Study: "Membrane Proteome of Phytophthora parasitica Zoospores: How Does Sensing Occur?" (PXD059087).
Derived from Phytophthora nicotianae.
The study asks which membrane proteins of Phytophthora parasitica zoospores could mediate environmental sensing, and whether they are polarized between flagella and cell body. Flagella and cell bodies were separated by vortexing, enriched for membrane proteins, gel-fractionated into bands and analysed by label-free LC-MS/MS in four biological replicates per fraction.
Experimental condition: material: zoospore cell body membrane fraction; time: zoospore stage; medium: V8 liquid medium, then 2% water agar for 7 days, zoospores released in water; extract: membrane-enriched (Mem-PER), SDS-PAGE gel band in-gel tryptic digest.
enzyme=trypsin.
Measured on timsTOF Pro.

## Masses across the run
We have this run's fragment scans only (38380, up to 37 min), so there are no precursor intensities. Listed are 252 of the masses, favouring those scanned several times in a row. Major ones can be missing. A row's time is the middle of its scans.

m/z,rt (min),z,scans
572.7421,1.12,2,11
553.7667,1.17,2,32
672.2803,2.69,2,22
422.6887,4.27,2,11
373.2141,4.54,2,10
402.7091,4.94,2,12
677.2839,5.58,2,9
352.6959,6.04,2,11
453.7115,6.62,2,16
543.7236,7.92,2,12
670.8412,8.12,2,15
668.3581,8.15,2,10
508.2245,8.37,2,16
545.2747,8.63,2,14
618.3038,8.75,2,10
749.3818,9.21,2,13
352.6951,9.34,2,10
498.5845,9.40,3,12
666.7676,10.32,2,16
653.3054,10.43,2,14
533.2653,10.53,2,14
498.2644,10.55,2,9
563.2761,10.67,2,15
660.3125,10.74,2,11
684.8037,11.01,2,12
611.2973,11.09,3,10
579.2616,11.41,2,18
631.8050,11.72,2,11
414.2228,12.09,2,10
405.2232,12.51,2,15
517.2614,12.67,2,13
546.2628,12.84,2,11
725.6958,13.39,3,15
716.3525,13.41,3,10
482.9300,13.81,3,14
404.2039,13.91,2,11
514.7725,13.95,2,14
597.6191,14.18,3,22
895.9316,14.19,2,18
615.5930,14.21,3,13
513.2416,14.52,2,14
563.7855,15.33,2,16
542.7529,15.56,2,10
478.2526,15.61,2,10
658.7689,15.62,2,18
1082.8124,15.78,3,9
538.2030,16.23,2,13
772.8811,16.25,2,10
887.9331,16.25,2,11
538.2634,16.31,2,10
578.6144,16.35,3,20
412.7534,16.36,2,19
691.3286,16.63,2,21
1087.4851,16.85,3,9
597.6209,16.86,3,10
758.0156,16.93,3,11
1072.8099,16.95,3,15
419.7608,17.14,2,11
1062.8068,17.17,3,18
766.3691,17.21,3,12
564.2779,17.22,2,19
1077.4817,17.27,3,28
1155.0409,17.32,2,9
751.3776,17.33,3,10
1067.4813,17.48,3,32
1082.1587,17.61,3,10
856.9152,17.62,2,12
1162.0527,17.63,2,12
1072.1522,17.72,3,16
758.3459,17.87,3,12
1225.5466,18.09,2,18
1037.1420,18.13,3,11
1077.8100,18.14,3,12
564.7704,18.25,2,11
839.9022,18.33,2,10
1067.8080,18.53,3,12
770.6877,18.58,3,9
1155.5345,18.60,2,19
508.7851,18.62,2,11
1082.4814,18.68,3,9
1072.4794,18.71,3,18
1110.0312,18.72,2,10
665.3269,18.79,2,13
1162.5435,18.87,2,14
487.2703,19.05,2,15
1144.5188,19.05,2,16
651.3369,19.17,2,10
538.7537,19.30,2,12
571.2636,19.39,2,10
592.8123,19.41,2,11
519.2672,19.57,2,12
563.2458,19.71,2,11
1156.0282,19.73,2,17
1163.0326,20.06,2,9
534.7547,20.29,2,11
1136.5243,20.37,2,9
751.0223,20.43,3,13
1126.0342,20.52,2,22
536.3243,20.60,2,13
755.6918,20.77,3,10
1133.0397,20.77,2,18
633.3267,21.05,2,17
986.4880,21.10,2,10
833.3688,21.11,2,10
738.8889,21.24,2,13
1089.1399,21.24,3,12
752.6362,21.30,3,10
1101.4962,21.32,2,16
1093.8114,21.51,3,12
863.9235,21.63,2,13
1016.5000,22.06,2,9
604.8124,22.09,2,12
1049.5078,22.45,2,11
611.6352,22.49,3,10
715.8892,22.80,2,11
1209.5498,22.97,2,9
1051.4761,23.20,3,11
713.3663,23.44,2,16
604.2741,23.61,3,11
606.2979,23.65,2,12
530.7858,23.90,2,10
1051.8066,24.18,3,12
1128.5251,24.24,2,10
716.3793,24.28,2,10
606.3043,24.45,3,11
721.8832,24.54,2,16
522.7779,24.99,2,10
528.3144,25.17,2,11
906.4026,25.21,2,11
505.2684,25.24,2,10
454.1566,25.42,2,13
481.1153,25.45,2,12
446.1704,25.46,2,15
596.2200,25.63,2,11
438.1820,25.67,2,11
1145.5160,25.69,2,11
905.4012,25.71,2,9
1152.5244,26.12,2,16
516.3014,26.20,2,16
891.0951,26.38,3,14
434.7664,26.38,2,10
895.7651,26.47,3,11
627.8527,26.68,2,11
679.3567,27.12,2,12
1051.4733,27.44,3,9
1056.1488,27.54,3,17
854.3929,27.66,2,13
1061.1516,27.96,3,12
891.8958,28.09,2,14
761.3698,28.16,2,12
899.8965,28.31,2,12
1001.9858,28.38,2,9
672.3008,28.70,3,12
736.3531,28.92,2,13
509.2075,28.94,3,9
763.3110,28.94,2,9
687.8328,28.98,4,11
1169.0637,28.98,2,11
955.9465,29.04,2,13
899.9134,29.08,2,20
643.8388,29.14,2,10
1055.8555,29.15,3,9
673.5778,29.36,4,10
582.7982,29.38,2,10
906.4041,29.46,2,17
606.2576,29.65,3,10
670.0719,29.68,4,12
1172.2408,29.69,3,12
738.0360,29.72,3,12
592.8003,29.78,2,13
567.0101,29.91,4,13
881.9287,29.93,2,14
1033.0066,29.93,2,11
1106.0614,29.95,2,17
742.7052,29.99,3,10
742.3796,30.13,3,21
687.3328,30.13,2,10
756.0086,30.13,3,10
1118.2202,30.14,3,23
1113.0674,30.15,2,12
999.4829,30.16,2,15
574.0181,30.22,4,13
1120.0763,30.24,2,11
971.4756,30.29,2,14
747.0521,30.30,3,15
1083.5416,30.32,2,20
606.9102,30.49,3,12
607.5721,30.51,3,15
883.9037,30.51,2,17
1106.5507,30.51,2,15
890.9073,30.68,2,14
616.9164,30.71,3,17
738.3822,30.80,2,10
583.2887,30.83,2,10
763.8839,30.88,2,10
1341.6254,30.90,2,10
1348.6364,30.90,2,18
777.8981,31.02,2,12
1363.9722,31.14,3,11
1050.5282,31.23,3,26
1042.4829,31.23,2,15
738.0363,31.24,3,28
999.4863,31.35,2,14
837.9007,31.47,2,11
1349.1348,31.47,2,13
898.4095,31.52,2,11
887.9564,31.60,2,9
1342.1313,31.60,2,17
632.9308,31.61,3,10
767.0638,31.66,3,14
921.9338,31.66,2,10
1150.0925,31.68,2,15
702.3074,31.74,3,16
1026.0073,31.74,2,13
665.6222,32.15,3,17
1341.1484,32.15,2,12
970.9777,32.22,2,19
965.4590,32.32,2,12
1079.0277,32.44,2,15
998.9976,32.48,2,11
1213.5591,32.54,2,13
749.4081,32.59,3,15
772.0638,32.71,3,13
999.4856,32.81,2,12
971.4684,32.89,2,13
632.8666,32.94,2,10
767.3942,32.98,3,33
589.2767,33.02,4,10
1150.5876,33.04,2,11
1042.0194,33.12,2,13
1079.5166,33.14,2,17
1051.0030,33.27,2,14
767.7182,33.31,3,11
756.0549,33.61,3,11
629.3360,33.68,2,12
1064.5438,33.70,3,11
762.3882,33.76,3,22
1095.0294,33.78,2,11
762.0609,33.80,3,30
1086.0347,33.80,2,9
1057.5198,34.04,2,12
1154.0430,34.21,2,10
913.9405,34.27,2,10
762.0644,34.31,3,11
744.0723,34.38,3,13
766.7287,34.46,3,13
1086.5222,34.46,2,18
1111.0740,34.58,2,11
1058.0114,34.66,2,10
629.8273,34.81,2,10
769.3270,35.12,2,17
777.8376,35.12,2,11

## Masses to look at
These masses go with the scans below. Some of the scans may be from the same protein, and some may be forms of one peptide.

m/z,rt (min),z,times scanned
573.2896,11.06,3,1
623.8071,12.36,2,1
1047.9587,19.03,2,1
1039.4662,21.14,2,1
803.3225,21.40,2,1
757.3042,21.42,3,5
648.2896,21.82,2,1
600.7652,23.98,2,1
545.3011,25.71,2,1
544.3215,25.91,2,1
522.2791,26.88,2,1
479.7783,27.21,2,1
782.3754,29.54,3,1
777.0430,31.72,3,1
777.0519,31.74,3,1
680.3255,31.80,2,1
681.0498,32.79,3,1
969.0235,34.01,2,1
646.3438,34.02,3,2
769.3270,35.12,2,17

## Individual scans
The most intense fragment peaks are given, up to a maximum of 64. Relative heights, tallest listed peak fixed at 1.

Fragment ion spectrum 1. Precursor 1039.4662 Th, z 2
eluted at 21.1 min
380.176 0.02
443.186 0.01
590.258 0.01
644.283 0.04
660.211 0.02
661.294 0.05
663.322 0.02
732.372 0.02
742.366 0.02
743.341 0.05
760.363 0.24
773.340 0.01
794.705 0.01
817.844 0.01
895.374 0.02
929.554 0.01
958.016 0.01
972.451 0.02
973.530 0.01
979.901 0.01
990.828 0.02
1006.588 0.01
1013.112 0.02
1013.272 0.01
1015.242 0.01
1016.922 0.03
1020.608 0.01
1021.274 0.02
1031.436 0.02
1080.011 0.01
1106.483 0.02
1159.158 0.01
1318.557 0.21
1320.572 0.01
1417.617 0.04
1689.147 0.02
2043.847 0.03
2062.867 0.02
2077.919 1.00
Candidate peptides:
* AFAENGAVPDPNSTDNAEMK	90%
Explained peaks: 895.37 = y_8, 1106.48 = y_10, 1318.56 = y_12, 1417.62 = y_13, 773.34 = y_15²⁺, 590.26 = b_6, 661.29 = b_7, 760.36 = b_8, 972.45 = b_10, 742.37 = b_8-H2O, 743.34 = b_8-NH3, 732.37 = a_8, 2077.92 = p

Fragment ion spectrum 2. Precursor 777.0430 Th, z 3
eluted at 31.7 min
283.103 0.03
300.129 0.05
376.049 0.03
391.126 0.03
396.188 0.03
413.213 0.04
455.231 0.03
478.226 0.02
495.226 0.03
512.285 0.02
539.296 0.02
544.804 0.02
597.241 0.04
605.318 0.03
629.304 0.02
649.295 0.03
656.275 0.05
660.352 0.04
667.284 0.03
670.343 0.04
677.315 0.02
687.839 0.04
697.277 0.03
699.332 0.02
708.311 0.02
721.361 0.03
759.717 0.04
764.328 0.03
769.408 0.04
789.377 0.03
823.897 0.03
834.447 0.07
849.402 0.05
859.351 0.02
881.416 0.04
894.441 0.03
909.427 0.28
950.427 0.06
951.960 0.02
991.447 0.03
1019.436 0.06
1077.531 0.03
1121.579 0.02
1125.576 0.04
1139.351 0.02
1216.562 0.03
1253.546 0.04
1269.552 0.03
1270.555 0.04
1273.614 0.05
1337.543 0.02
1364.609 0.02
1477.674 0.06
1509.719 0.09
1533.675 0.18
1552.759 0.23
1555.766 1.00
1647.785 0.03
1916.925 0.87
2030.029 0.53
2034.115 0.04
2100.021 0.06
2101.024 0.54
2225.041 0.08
Candidate peptides:
* NNAIVGNIGHFDNEIDMAGVTK	90%
Explained peaks: 721.36 = y_7, 834.45 = y_8, 1077.53 = y_10, 1533.68 = y_14, 823.90 = y_15²⁺, 909.43 = y_17²⁺, 1916.93 = y_18, 2030.03 = y_19, 2101.02 = y_20, 300.13 = b_3, 413.21 = b_4, 512.29 = b_5, 283.10 = b_3-NH3, 396.19 = b_4-NH3, 1477.67 = b_14-H2O

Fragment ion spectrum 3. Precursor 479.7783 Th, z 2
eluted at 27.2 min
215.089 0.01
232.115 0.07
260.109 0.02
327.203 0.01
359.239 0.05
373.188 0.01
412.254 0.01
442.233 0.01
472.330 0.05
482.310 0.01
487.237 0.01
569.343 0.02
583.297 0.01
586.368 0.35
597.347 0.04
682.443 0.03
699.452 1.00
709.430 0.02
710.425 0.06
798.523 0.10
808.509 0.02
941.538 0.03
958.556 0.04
Candidate peptides:
* C[Carbamidomethyl]VLNIIAR	99%
Explained peaks: 359.24 = y_3, 472.33 = y_4, 586.37 = y_5, 699.45 = y_6, 798.52 = y_7, 260.11 = b_2, 373.19 = b_3, 487.24 = b_4, 569.34 = y_5-NH3, 583.30 = b_5-NH3, 232.12 = a_2, 958.56 = p, 327.20 = int. VLN, 412.25 = int. NIIA

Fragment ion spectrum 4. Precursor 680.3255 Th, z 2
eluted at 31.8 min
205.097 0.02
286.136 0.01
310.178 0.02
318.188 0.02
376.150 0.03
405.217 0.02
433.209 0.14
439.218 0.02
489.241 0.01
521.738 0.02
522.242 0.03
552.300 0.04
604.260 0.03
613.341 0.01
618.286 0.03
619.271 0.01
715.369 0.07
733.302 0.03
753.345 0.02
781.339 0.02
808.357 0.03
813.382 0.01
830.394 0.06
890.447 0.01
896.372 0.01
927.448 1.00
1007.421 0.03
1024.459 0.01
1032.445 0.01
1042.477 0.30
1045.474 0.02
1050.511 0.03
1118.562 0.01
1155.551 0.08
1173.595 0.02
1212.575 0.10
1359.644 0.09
Candidate peptides:
* FGLDPDYIEYK	99%
Explained peaks: 310.18 = y_2, 439.22 = y_3, 552.30 = y_4, 715.37 = y_5, 830.39 = y_6, 927.45 = y_7, 1042.48 = y_8, 521.74 = y_8²⁺, 1155.55 = y_9, 1212.58 = y_10, 205.10 = b_2, 433.21 = b_4, 808.36 = b_7, 813.38 = y_6-NH3, 1024.46 = y_8-H2O, 405.22 = a_4, 1359.64 = p, 376.15 = int. PDY, 781.34 = int. PDYIEY

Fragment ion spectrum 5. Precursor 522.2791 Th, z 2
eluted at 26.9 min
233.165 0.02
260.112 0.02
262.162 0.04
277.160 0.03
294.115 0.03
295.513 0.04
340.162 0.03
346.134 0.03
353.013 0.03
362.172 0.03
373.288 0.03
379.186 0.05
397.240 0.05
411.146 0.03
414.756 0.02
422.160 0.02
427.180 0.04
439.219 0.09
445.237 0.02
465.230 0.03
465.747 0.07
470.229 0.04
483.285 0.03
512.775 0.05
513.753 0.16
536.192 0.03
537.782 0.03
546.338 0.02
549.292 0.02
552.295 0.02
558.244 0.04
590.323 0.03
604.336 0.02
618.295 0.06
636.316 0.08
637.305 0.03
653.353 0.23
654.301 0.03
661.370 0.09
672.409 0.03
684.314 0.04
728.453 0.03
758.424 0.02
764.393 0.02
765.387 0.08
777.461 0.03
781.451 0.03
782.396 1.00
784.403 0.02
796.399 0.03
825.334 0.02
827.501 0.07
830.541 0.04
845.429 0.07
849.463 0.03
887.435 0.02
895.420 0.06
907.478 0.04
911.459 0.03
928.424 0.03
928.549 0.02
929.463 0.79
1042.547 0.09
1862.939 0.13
Candidate peptides:
* LFETLYEK at M+1	99%
Explained peaks: 439.22 = y_3, 653.35 = y_5, 782.40 = y_6, 929.46 = y_7, 465.23 = y_7²⁺, 604.34 = b_5, 636.32 = y_5-NH3, 764.39 = y_6-H2O, 911.46 = y_7-H2O, 233.17 = a_2, 512.78 = p-H2O²⁺, 1042.55 = p

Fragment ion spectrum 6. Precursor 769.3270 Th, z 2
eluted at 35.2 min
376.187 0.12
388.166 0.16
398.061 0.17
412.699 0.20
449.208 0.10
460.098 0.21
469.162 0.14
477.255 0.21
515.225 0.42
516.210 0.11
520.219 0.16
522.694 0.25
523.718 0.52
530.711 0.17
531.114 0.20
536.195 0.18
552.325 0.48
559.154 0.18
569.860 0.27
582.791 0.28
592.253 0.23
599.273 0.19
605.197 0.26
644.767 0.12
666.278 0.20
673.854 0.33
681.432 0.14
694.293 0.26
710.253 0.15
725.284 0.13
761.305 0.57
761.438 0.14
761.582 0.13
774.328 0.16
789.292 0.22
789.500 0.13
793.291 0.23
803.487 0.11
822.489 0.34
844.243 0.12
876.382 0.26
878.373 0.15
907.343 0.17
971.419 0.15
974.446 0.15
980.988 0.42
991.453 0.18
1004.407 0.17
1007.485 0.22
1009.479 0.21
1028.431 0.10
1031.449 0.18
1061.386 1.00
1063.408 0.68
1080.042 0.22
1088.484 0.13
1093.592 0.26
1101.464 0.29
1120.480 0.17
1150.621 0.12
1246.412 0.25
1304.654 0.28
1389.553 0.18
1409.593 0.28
Candidate peptides: no reliable match

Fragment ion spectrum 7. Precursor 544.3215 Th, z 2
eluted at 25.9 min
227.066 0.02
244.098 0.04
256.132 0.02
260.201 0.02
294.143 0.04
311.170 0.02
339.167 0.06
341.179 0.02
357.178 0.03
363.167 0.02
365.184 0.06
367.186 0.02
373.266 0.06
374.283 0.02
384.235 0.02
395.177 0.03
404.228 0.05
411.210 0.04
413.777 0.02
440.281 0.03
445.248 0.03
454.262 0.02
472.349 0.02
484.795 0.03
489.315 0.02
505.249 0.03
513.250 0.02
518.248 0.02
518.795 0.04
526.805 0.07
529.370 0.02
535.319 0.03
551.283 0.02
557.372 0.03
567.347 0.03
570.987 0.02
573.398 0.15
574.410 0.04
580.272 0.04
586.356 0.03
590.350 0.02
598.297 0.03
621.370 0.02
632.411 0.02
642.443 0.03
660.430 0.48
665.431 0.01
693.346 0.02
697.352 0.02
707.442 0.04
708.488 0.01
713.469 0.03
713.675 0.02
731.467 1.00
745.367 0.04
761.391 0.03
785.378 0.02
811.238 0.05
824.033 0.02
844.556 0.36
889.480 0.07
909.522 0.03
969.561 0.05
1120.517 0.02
Candidate peptides:
* ENLASTVILK	99%
Explained peaks: 260.20 = y_2, 472.35 = y_4, 573.40 = y_5, 660.43 = y_6, 731.47 = y_7, 844.56 = y_8, 357.18 = b_3, 413.78 = y_8-H2O²⁺, 227.07 = b_2-NH3, 339.17 = b_3-H2O, 697.35 = b_7-H2O, 535.32 = p-H2O²⁺

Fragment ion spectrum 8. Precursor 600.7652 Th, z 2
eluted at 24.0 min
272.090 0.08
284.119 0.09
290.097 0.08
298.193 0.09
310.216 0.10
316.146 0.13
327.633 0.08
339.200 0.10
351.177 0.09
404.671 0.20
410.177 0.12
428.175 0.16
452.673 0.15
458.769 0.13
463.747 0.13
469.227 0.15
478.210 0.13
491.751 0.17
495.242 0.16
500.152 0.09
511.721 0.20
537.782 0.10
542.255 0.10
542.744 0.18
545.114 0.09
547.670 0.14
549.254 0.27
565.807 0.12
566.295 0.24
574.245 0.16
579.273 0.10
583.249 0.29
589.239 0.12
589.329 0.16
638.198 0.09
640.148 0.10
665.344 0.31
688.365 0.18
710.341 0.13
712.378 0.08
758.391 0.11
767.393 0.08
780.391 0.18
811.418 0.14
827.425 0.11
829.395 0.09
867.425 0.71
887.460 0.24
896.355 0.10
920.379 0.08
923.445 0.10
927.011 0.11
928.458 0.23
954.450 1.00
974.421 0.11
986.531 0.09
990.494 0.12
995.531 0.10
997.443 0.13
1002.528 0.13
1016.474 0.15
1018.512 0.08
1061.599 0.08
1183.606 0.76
Candidate peptides:
* DMSSDVDLYR	80%
* none of these	20%
Explained peaks: 566.30 = y_4, 780.39 = y_6, 867.43 = y_7, 954.45 = y_8, 272.09 = int. SSD-H2O, 290.10 = int. SSD

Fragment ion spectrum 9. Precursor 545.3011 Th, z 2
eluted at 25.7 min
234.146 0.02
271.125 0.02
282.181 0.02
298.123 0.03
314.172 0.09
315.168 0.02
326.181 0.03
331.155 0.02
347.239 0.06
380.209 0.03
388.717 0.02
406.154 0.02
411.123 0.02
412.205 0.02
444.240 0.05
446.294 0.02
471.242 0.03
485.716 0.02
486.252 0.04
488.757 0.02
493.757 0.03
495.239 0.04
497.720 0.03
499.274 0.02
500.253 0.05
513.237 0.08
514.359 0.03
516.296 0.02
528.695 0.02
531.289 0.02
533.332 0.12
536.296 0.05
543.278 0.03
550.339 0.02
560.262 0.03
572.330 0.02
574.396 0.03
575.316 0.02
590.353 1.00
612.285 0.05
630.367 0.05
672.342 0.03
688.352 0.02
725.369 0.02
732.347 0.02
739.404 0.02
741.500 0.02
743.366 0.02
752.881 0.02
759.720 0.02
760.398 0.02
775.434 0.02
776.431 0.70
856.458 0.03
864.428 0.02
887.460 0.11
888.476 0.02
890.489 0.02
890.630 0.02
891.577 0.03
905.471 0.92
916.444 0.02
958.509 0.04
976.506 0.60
Candidate peptides:
* LAEWGSVISK	99%
Explained peaks: 234.15 = y_2, 446.29 = y_4, 533.33 = y_5, 590.35 = y_6, 776.43 = y_7, 388.72 = y_7²⁺, 905.47 = y_8, 976.51 = y_9, 488.76 = y_9²⁺, 314.17 = b_3, 500.25 = b_4, 743.37 = b_7, 856.46 = b_8, 516.30 = y_5-NH3, 572.33 = y_6-H2O, 380.21 = y_7-NH3²⁺, 887.46 = y_8-H2O, 444.24 = y_8-H2O²⁺, 958.51 = y_9-H2O, 725.37 = b_7-H2O, 536.30 = p-H2O²⁺

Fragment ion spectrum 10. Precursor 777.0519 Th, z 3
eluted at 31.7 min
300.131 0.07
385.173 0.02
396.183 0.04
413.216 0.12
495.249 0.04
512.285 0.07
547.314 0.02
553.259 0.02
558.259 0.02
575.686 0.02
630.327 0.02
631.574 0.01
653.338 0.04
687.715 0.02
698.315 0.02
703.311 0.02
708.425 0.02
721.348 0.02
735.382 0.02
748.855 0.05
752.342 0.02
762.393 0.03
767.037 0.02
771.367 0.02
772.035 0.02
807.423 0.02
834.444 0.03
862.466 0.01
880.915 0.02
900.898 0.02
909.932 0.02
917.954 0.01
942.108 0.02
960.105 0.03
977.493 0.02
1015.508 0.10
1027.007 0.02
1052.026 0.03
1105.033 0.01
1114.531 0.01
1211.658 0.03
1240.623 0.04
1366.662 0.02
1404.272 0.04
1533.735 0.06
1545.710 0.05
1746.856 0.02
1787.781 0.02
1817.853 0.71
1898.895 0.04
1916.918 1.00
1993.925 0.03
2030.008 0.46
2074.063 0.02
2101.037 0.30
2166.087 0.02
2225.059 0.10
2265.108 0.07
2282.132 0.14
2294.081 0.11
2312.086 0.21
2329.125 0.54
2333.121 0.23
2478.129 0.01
Same precursor as scan 2 and at about the same time. Shared peaks include scan 2's b_3, b_4, b_5, y_7, y_8, y_18, y_19 and y_20.
Candidate peptides:
* NNAIVGNIGHFDNEIDMAGVTK	90%
Explained peaks: 721.35 = y_7, 834.44 = y_8, 880.92 = y_16²⁺, 1817.85 = y_17, 1916.92 = y_18, 2030.01 = y_19, 1015.51 = y_19²⁺, 2101.04 = y_20, 300.13 = b_3, 413.22 = b_4, 512.29 = b_5, 1366.66 = b_13, 1898.90 = y_18-H2O, 396.18 = b_4-NH3, 771.37 = p-NH3³⁺, 2329.13 = p

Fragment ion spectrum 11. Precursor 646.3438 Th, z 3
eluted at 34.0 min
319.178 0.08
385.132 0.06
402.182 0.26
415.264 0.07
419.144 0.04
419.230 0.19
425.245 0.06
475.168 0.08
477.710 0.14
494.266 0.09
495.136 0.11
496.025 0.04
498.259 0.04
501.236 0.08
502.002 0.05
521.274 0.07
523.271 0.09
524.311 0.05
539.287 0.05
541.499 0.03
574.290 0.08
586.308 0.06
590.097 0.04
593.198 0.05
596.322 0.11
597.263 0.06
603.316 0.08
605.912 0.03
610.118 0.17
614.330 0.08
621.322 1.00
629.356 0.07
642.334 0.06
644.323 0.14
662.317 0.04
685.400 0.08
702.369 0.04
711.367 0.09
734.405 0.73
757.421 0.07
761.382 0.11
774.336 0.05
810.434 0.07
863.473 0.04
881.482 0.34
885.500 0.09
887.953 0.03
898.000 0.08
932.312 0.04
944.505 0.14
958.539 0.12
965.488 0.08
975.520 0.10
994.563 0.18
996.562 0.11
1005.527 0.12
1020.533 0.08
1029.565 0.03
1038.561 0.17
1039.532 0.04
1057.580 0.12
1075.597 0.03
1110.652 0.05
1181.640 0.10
Candidate peptides:
* LETVVSQADIFITTTGNK	90%
Explained peaks: 419.23 = y_4, 621.32 = y_6, 734.41 = y_7, 881.48 = y_8, 994.56 = y_9, 629.36 = b_6, 757.42 = b_7, 603.32 = y_6-H2O, 863.47 = y_8-H2O, 425.25 = b_4-H2O, 524.31 = b_5-H2O, 810.43 = b_8-H2O, 1038.56 = b_10-H2O, 1039.53 = b_10-NH3

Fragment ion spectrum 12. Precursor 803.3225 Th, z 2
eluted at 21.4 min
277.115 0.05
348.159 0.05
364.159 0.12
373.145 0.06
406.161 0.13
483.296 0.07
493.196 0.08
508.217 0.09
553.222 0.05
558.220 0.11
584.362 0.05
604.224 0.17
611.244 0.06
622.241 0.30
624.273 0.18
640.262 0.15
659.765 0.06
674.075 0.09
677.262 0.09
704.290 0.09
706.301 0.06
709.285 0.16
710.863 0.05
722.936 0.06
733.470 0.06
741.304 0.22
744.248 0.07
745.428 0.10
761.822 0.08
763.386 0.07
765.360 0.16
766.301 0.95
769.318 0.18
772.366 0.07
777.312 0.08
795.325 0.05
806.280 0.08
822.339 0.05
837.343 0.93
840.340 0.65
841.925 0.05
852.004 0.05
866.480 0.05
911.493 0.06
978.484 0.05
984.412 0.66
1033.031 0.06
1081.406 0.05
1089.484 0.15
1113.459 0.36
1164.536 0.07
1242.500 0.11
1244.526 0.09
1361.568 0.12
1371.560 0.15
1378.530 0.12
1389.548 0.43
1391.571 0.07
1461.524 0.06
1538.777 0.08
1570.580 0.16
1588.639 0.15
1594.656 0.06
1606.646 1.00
Candidate peptides:
* SEFEEFAGSDDAC[Propionamide]K	70%
* none of these	30%
Explained peaks: 709.29 = y_6, 766.30 = y_7, 837.34 = y_8, 1113.46 = y_10, 1242.50 = y_11, 1389.55 = y_12, 493.20 = b_4, 622.24 = b_5, 769.32 = b_6, 840.34 = b_7, 984.41 = b_9, 1371.56 = y_12-H2O, 604.22 = b_5-H2O, 822.34 = b_7-H2O, 1081.41 = b_10-H2O, 348.16 = int. EFA, 406.16 = int. EFE

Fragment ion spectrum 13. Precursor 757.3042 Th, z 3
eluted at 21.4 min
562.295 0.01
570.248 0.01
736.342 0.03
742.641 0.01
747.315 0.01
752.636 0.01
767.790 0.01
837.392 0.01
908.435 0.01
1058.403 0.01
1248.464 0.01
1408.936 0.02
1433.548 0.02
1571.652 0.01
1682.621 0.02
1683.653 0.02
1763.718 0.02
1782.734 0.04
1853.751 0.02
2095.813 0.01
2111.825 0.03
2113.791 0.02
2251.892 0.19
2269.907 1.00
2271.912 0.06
Candidate peptides: no confident match

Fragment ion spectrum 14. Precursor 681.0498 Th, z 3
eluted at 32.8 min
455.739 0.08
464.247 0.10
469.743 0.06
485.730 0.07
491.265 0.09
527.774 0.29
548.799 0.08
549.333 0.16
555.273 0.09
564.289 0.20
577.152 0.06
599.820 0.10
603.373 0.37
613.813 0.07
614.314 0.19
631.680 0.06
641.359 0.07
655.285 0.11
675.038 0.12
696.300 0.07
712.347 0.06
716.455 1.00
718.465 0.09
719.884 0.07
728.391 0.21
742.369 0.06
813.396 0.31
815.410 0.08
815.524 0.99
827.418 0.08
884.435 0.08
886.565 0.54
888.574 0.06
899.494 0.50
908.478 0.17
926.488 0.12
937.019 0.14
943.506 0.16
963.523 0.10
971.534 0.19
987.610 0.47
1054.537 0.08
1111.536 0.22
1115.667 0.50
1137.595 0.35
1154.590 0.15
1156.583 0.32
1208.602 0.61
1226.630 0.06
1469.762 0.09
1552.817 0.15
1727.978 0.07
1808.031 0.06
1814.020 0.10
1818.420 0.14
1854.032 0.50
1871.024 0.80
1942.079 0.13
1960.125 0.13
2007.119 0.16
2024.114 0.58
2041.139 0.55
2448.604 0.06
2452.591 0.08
Candidate peptides:
* VAGSLHM[Oxidation]TIQTAVLIETLK	99%
Explained peaks: 603.37 = y_5, 716.46 = y_6, 815.52 = y_7, 886.57 = y_8, 987.61 = y_9, 1115.67 = y_10, 1814.02 = y_16, 1871.02 = y_17, 1942.08 = y_18, 971.53 = y_18²⁺, 712.35 = b_7, 813.40 = b_8, 926.49 = b_9, 1054.54 = b_10, 527.77 = b_10²⁺, 1226.63 = b_12, 613.81 = b_12²⁺, 719.88 = b_14²⁺, 549.33 = y_10-H2O²⁺, 1854.03 = y_17-NH3, 908.48 = b_9-H2O, 1208.60 = b_12-H2O, 675.04 = p-H2O³⁺, 2041.14 = p

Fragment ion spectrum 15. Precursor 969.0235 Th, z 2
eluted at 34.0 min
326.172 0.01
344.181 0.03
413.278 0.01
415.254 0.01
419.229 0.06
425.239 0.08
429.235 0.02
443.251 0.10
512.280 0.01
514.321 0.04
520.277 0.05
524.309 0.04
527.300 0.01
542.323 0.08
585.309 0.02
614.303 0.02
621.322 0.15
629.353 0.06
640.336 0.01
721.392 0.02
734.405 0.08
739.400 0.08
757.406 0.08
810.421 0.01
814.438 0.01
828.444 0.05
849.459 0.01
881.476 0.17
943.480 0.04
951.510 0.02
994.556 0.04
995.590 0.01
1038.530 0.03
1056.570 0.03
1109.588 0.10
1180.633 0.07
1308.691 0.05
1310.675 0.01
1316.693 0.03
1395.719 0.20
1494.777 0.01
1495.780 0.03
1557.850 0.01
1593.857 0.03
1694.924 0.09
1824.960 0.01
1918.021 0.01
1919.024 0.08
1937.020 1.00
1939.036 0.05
Same neutral mass as scan 11, in a different charge state and at about the same time. Shared peaks include that scan's b_6, b_7, y_4, y_6, y_7, y_8 and y_9.
Candidate peptides:
* LETVVSQADIFITTTGNK	99%
Explained peaks: 419.23 = y_4, 520.28 = y_5, 621.32 = y_6, 734.41 = y_7, 881.48 = y_8, 994.56 = y_9, 1109.59 = y_10, 1180.63 = y_11, 1308.69 = y_12, 1395.72 = y_13, 1494.78 = y_14, 1593.86 = y_15, 1694.92 = y_16, 344.18 = b_3, 443.25 = b_4, 542.32 = b_5, 629.35 = b_6, 757.41 = b_7, 828.44 = b_8, 943.48 = b_9, 1056.57 = b_10, 1316.69 = b_12, 326.17 = b_3-H2O, 425.24 = b_4-H2O, 524.31 = b_5-H2O, 739.40 = b_7-H2O, 810.42 = b_8-H2O, 1038.53 = b_10-H2O, 415.25 = a_4, 1937.02 = p, 429.24 = int. ETVV

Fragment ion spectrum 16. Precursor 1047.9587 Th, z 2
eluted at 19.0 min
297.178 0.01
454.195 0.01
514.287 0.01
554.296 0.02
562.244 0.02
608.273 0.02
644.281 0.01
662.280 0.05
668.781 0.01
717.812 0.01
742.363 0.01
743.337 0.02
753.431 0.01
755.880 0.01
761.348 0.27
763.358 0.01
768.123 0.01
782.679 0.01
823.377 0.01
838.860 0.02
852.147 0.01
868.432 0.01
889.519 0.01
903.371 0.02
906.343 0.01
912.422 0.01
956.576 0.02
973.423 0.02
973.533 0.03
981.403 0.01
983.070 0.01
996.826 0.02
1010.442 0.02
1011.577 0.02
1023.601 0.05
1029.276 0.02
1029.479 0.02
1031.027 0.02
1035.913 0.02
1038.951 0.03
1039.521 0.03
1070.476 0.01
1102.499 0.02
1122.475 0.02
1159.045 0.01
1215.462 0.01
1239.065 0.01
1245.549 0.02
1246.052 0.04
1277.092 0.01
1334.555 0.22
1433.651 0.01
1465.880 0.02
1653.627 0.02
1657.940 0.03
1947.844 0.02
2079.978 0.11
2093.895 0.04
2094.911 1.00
Candidate peptides:
* AFAEN[Deamidated]GAVPDPNSTDNAEM[Oxidation]K	85%
* none of these	15%
Explained peaks: 608.27 = y_5, 1122.48 = y_10, 1334.56 = y_12, 838.86 = y_16²⁺, 903.37 = y_17²⁺, 662.28 = b_7, 761.35 = b_8, 973.42 = b_10, 1070.48 = b_11, 743.34 = b_8-H2O, 1038.95 = p-H2O²⁺

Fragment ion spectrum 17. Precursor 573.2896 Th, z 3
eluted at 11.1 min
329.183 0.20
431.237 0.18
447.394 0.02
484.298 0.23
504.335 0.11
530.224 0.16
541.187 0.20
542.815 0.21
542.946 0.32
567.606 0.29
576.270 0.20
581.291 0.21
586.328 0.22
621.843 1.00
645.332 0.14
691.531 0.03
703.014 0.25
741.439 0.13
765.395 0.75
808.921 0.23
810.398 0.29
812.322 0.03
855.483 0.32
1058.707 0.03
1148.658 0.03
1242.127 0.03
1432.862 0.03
Candidate peptides:
* TSDTAASTKPLVDAQGR	90%
Explained peaks: 431.24 = y_4, 645.33 = y_6, 855.48 = y_8, 542.82 = y_10²⁺, 586.33 = y_11²⁺, 621.84 = y_12²⁺, 765.40 = y_15²⁺, 808.92 = y_16²⁺

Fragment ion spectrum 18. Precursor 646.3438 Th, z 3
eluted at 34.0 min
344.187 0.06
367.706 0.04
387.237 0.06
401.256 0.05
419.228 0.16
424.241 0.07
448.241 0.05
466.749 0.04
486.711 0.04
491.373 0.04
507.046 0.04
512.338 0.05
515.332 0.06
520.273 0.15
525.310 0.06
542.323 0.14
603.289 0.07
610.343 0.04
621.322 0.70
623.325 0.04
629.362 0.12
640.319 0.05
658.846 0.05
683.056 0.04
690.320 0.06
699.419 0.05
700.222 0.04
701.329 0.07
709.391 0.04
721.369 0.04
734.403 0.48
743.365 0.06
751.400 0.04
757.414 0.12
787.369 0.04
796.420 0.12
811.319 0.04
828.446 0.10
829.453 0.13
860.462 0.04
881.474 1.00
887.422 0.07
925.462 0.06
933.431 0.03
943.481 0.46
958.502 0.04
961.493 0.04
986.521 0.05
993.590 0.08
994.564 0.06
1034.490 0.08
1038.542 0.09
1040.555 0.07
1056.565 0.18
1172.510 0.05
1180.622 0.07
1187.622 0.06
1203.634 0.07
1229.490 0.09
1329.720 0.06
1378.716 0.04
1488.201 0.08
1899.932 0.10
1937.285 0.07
The same precursor as scan 11 and at about the same time. Shared peaks include that scan's b_6, b_7, y_4, y_6, y_7, y_8 and y_9.
Candidate peptides:
* LETVVSQADIFITTTGNK	99%
Explained peaks: 419.23 = y_4, 520.27 = y_5, 621.32 = y_6, 734.40 = y_7, 367.71 = y_7²⁺, 881.47 = y_8, 994.56 = y_9, 1180.62 = y_11, 344.19 = b_3, 542.32 = b_5, 629.36 = b_6, 757.41 = b_7, 828.45 = b_8, 943.48 = b_9, 1056.57 = b_10, 1203.63 = b_11, 1378.72 = y_13-NH3, 925.46 = b_9-H2O, 1038.54 = b_10-H2O

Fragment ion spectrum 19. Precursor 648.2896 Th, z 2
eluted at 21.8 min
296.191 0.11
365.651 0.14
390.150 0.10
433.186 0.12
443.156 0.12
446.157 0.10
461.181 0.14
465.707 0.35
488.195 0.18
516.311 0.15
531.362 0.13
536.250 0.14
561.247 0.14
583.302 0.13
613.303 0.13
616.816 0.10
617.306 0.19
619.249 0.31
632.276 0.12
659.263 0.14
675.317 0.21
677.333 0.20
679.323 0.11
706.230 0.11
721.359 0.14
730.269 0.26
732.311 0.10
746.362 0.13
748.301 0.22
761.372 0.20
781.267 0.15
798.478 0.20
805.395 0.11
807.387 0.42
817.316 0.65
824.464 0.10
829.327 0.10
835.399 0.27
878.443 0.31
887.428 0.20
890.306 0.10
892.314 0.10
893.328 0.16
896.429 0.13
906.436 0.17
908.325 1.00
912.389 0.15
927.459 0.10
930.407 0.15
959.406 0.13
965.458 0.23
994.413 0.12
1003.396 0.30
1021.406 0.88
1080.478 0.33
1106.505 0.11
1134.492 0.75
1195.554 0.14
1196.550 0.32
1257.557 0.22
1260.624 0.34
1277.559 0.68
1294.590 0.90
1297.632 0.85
Candidate peptides:
* VDDSAC[Carbamidomethyl]MEVLR at M+1	98%
Explained peaks: 516.31 = y_4, 807.39 = y_6, 965.46 = y_8, 1080.48 = y_9, 488.20 = b_5, 908.33 = b_8, 890.31 = b_8-H2O

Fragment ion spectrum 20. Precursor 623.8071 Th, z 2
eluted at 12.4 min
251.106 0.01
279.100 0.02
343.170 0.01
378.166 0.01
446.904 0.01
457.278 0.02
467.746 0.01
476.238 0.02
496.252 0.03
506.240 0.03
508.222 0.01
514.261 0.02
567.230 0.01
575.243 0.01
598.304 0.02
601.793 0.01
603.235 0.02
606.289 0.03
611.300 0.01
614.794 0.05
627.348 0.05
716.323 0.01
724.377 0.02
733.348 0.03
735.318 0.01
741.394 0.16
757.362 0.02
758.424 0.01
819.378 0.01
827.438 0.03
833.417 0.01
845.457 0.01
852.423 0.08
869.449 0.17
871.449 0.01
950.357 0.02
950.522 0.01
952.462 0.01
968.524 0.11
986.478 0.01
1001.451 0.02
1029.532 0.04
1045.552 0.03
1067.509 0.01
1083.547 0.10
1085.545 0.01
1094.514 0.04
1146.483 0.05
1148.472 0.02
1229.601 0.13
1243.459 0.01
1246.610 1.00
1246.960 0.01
Candidate peptides:
* YDVQNLEHTK	99%
Explained peaks: 514.26 = y_4, 627.35 = y_5, 741.39 = y_6, 869.45 = y_7, 968.52 = y_8, 1083.55 = y_9, 279.10 = b_2, 378.17 = b_3, 733.35 = b_6, 496.25 = y_4-H2O, 852.42 = y_7-NH3, 950.52 = y_8-H2O, 603.24 = b_5-NH3, 716.32 = b_6-NH3, 251.11 = a_2, 614.79 = p-H2O²⁺, 1246.61 = p

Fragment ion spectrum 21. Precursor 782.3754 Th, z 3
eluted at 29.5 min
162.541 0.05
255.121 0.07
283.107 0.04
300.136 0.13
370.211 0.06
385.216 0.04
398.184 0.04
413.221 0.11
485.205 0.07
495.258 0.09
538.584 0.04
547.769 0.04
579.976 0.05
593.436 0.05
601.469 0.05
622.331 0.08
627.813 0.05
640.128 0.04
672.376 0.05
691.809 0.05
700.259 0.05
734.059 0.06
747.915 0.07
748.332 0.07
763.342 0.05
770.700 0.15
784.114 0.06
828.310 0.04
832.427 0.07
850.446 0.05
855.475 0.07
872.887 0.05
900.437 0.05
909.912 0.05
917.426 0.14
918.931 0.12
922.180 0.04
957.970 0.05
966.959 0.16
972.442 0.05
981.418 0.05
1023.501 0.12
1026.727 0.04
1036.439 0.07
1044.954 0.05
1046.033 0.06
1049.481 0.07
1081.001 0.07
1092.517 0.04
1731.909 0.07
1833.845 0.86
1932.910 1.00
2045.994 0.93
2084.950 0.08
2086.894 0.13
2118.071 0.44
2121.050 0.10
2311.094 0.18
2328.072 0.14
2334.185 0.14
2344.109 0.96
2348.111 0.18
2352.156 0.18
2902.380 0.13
Relative to scan 10, the neutral mass is about 15.97 Da heavier. Shifted by that mass, divided by the ion's charge: that scan's y_17 to 1833.85, y_18 to 1932.91, y_19 to 2045.99, y_19²⁺ to 1023.50.
Candidate peptides:
* NNAIVGNIGHFDNEIDM[Oxidation]AGVTK	90%
Explained peaks: 1833.85 = y_17, 917.43 = y_17²⁺, 1932.91 = y_18, 966.96 = y_18²⁺, 2045.99 = y_19, 1023.50 = y_19²⁺, 1049.48 = b_20²⁺, 832.43 = y_8-H2O, 283.11 = b_3-NH3, 495.26 = b_5-NH3

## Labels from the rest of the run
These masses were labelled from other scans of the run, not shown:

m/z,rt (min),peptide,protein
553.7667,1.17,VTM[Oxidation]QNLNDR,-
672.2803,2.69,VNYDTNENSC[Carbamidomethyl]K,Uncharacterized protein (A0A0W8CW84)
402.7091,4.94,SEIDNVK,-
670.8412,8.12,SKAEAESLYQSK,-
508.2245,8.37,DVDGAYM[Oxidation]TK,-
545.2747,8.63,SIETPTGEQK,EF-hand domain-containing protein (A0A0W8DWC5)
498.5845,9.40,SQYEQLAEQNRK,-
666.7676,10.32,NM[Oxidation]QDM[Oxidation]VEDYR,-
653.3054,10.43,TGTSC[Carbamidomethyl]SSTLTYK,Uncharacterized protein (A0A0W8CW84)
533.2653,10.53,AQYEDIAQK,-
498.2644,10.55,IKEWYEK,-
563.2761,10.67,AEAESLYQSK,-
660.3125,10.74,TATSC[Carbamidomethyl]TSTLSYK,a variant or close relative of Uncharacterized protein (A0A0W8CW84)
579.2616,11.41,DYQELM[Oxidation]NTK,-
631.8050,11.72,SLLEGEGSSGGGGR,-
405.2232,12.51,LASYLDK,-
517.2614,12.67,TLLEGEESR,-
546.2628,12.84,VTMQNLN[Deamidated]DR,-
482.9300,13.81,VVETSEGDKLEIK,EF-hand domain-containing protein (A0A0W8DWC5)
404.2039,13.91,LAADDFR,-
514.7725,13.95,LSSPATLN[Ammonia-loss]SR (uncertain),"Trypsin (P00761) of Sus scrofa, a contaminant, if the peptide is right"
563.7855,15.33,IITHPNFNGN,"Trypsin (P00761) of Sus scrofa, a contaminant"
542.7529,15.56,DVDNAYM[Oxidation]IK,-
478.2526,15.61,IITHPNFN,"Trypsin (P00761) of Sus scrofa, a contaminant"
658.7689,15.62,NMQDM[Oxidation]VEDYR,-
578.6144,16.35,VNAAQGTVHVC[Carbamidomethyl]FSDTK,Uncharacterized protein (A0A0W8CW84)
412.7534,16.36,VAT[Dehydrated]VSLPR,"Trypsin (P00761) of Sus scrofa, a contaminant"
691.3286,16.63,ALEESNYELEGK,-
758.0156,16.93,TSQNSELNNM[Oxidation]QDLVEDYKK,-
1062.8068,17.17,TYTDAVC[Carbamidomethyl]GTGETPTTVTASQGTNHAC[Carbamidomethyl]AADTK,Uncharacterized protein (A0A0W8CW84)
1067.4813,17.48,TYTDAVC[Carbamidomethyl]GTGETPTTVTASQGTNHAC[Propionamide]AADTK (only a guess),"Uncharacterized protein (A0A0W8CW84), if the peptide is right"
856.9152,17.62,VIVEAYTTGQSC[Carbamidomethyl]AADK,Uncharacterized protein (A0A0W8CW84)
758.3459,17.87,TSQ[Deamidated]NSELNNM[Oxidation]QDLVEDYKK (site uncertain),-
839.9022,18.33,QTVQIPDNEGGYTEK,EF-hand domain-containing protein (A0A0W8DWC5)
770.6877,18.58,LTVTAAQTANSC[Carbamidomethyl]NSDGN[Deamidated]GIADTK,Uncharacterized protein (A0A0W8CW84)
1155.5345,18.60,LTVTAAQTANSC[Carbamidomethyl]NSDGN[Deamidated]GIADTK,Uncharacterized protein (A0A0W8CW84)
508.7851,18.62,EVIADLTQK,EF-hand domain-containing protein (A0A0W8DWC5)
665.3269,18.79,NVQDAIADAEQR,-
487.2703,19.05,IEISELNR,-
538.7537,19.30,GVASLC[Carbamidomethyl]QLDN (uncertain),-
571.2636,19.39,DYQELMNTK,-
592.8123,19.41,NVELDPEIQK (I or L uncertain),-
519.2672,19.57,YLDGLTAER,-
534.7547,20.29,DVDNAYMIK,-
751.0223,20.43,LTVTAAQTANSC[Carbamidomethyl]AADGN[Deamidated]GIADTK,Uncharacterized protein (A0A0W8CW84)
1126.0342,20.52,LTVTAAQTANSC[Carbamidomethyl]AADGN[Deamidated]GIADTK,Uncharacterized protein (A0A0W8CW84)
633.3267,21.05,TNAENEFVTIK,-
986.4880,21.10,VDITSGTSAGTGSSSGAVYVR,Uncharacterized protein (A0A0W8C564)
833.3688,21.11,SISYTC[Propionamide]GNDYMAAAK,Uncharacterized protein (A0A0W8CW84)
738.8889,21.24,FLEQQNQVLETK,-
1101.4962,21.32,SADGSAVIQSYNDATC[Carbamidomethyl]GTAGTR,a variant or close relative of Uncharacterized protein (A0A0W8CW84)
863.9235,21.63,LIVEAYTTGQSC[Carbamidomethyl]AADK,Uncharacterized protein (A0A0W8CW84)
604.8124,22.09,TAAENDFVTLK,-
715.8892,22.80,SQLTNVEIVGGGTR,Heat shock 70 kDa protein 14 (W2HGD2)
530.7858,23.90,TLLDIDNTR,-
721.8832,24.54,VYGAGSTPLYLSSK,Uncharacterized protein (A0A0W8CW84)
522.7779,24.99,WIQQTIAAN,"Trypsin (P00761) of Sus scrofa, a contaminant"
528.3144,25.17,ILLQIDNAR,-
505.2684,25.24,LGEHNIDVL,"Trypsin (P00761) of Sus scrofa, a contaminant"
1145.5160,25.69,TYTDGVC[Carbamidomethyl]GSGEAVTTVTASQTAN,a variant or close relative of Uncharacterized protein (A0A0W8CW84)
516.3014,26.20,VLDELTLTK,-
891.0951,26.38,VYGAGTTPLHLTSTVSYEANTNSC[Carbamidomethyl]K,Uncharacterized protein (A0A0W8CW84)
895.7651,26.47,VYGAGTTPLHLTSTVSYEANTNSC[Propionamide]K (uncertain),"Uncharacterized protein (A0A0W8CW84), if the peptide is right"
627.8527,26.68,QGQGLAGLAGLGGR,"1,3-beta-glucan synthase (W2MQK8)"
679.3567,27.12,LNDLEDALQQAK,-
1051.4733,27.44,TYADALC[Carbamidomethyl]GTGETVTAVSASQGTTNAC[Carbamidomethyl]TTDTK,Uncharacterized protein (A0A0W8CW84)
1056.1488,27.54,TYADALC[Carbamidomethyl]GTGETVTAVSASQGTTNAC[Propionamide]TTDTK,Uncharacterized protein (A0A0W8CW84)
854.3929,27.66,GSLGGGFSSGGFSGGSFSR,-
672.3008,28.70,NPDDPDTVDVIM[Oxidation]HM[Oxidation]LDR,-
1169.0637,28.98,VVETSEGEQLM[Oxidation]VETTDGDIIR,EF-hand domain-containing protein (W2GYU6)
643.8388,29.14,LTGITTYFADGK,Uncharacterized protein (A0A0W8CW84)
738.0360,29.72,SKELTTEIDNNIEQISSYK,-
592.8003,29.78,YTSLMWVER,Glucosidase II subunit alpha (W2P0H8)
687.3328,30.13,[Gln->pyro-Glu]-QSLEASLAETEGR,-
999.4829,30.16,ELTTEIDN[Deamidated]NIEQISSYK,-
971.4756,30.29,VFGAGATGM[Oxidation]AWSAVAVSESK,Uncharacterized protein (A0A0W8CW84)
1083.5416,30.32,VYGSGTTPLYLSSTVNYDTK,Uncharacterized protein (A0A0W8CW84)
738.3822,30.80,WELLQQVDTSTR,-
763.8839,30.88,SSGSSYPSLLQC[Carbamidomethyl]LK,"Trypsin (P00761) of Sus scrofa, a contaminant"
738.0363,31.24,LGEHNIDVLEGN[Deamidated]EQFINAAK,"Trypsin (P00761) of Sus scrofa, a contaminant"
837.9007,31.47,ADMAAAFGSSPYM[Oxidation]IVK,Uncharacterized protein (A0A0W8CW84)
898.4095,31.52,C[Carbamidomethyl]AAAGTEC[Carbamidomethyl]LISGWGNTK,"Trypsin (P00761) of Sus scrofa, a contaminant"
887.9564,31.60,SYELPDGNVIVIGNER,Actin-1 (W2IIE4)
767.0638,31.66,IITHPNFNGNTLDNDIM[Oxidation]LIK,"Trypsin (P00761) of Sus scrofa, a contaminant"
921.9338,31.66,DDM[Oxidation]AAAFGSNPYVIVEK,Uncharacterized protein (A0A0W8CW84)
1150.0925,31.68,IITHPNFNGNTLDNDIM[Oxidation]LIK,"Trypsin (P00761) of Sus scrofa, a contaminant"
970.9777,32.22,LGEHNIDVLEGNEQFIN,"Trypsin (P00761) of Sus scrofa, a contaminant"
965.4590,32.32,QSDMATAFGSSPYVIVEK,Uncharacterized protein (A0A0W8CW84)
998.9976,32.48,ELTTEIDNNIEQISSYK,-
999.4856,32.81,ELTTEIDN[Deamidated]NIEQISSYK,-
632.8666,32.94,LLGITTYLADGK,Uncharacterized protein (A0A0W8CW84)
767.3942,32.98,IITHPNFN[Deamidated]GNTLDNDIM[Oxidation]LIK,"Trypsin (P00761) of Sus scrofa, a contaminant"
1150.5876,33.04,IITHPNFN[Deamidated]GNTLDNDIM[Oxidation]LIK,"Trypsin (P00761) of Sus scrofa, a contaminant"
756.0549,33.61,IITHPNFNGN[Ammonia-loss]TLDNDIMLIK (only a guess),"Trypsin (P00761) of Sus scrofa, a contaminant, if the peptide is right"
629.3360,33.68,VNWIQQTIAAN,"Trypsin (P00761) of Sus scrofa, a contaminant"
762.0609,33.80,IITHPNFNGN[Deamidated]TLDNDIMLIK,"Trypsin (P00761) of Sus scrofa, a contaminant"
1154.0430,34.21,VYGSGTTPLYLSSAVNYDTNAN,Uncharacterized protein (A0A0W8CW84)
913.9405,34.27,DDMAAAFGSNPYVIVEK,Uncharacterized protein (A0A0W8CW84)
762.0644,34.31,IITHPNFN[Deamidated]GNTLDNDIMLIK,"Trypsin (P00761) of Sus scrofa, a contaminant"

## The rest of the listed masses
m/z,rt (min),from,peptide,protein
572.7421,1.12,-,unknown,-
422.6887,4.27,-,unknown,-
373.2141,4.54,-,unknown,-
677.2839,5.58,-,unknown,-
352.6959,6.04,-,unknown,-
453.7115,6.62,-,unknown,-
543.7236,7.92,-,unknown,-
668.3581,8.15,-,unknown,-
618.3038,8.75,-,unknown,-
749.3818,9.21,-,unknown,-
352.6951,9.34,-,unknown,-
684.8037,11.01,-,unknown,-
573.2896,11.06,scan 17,TSDTAASTKPLVDAQGR,HECT domain-containing protein (W2HRA2)
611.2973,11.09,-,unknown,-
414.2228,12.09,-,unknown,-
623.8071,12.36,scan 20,YDVQNLEHTK,HECT domain-containing protein (W2HRA2)
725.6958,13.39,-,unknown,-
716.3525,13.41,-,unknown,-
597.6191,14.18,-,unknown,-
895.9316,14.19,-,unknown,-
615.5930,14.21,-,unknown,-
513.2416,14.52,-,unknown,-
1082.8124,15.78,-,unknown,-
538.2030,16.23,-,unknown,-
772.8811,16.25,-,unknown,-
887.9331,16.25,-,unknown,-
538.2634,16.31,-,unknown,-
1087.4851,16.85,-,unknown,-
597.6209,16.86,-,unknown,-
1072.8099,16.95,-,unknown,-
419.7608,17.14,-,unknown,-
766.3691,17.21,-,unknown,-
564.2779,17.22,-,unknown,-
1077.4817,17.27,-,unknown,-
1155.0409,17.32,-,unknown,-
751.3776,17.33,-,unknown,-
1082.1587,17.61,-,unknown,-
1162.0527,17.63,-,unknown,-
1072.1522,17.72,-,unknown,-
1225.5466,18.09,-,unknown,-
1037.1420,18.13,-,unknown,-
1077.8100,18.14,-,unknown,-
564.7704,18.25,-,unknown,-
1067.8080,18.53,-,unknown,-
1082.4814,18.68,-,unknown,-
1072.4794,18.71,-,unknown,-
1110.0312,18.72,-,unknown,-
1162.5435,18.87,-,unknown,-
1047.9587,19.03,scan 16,AFAEN[Deamidated]GAVPDPNSTDNAEM[Oxidation]K,Adenosylhomocysteinase (A0A0W8DDS6)
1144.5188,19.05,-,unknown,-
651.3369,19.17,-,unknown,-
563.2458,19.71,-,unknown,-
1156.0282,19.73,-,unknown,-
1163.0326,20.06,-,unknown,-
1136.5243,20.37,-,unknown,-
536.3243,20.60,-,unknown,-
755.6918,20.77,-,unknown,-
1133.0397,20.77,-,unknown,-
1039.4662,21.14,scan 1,AFAENGAVPDPNSTDNAEMK,Adenosylhomocysteinase (A0A0W8DDS6)
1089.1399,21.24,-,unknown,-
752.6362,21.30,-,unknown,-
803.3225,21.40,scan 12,SEFEEFAGSDDAC[Propionamide]K (uncertain),"HECT domain-containing protein (W2HRA2), if the peptide is right"
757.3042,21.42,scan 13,unknown,-
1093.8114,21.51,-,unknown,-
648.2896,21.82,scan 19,VDDSAC[Carbamidomethyl]MEVLR at M+1,HECT domain-containing protein (W2HRA2)
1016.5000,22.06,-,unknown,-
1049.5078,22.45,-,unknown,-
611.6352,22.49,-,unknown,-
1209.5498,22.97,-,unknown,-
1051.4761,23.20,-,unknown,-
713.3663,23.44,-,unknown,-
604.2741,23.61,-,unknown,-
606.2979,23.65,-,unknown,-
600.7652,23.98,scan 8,DMSSDVDLYR (uncertain),"Coatomer subunit gamma (W2J9L9), if the peptide is right"
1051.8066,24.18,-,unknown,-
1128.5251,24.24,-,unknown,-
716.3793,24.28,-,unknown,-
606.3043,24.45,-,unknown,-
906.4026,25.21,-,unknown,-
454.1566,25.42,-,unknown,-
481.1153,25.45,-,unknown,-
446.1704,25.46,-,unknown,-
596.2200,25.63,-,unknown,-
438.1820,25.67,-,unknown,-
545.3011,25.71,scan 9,LAEWGSVISK,HECT domain-containing protein (W2HRA2)
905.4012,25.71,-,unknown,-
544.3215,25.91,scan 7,ENLASTVILK,HECT domain-containing protein (W2HRA2)
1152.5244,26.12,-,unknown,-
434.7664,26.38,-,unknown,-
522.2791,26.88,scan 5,LFETLYEK at M+1,HECT domain-containing protein (W2HRA2)
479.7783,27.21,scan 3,C[Carbamidomethyl]VLNIIAR,Adenosylhomocysteinase (A0A0W8DDS6)
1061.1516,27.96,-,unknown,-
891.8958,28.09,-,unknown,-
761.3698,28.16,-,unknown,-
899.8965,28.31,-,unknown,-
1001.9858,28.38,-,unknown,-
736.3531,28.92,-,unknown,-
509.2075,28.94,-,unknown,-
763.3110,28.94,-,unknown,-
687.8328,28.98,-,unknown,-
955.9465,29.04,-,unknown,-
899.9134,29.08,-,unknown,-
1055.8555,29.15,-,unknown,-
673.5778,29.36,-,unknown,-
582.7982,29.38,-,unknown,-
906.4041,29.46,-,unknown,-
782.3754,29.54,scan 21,NNAIVGNIGHFDNEIDM[Oxidation]AGVTK,Adenosylhomocysteinase (A0A0W8DDS6)
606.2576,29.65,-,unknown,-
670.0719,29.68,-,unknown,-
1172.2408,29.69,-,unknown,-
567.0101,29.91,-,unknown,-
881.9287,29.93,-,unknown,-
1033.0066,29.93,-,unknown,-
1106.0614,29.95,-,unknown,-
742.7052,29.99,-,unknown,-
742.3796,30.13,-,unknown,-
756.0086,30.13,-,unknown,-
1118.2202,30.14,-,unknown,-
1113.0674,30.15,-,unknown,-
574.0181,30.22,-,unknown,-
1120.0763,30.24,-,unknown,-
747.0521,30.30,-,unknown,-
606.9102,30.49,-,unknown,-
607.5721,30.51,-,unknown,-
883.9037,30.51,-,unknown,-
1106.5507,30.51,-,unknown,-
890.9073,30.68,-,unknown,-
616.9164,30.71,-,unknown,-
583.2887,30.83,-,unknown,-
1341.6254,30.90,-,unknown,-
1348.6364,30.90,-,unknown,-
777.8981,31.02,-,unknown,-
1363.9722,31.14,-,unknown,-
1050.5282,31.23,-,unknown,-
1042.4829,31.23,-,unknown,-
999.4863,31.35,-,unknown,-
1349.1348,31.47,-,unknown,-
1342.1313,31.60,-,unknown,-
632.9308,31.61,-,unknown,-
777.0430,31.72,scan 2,NNAIVGNIGHFDNEIDMAGVTK,Adenosylhomocysteinase (A0A0W8DDS6)
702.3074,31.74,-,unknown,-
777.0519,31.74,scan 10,NNAIVGNIGHFDNEIDMAGVTK,Adenosylhomocysteinase (A0A0W8DDS6)
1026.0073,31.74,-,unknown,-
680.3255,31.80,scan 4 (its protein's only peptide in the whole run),FGLDPDYIEYK,Uncharacterized protein (A0A0W8CJ04) (rests on one peptide)
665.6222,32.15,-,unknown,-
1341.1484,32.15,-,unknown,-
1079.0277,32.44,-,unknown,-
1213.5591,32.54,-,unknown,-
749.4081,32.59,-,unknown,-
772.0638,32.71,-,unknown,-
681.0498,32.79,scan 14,VAGSLHM[Oxidation]TIQTAVLIETLK,Adenosylhomocysteinase (A0A0W8DDS6)
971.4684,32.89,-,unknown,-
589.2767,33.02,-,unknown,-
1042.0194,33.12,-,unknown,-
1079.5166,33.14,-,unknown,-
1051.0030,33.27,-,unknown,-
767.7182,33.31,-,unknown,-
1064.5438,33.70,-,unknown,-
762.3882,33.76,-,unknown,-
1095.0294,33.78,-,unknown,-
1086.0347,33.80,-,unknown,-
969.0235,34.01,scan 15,LETVVSQADIFITTTGNK,Adenosylhomocysteinase (A0A0W8DDS6)
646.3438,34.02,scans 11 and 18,LETVVSQADIFITTTGNK,Adenosylhomocysteinase (A0A0W8DDS6)
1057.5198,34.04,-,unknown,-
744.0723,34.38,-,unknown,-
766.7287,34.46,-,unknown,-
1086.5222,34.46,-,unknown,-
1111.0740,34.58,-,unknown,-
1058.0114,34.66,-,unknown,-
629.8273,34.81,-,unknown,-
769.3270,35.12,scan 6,unknown,-
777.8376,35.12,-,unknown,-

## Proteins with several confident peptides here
- Scans 1, 2, 3, 10, 11, 14, 15, 16, 18 and 21: 5 peptides of Adenosylhomocysteinase (AM588_10007575, A0A0W8DDS6). These scans cover residues 50-68, 154-181, 309-326 and 339-360 of its 498 residues.
- Scans 5, 7, 9, 17, 19 and 20: 6 peptides of HECT domain-containing protein (L916_21469, W2HRA2). These scans cover residues 3084-3091, 3137-3146, 3849-3858, 4013-4022, 4103-4113 and 4788-4804 of its 5279 residues. Scan 12 may belong here too.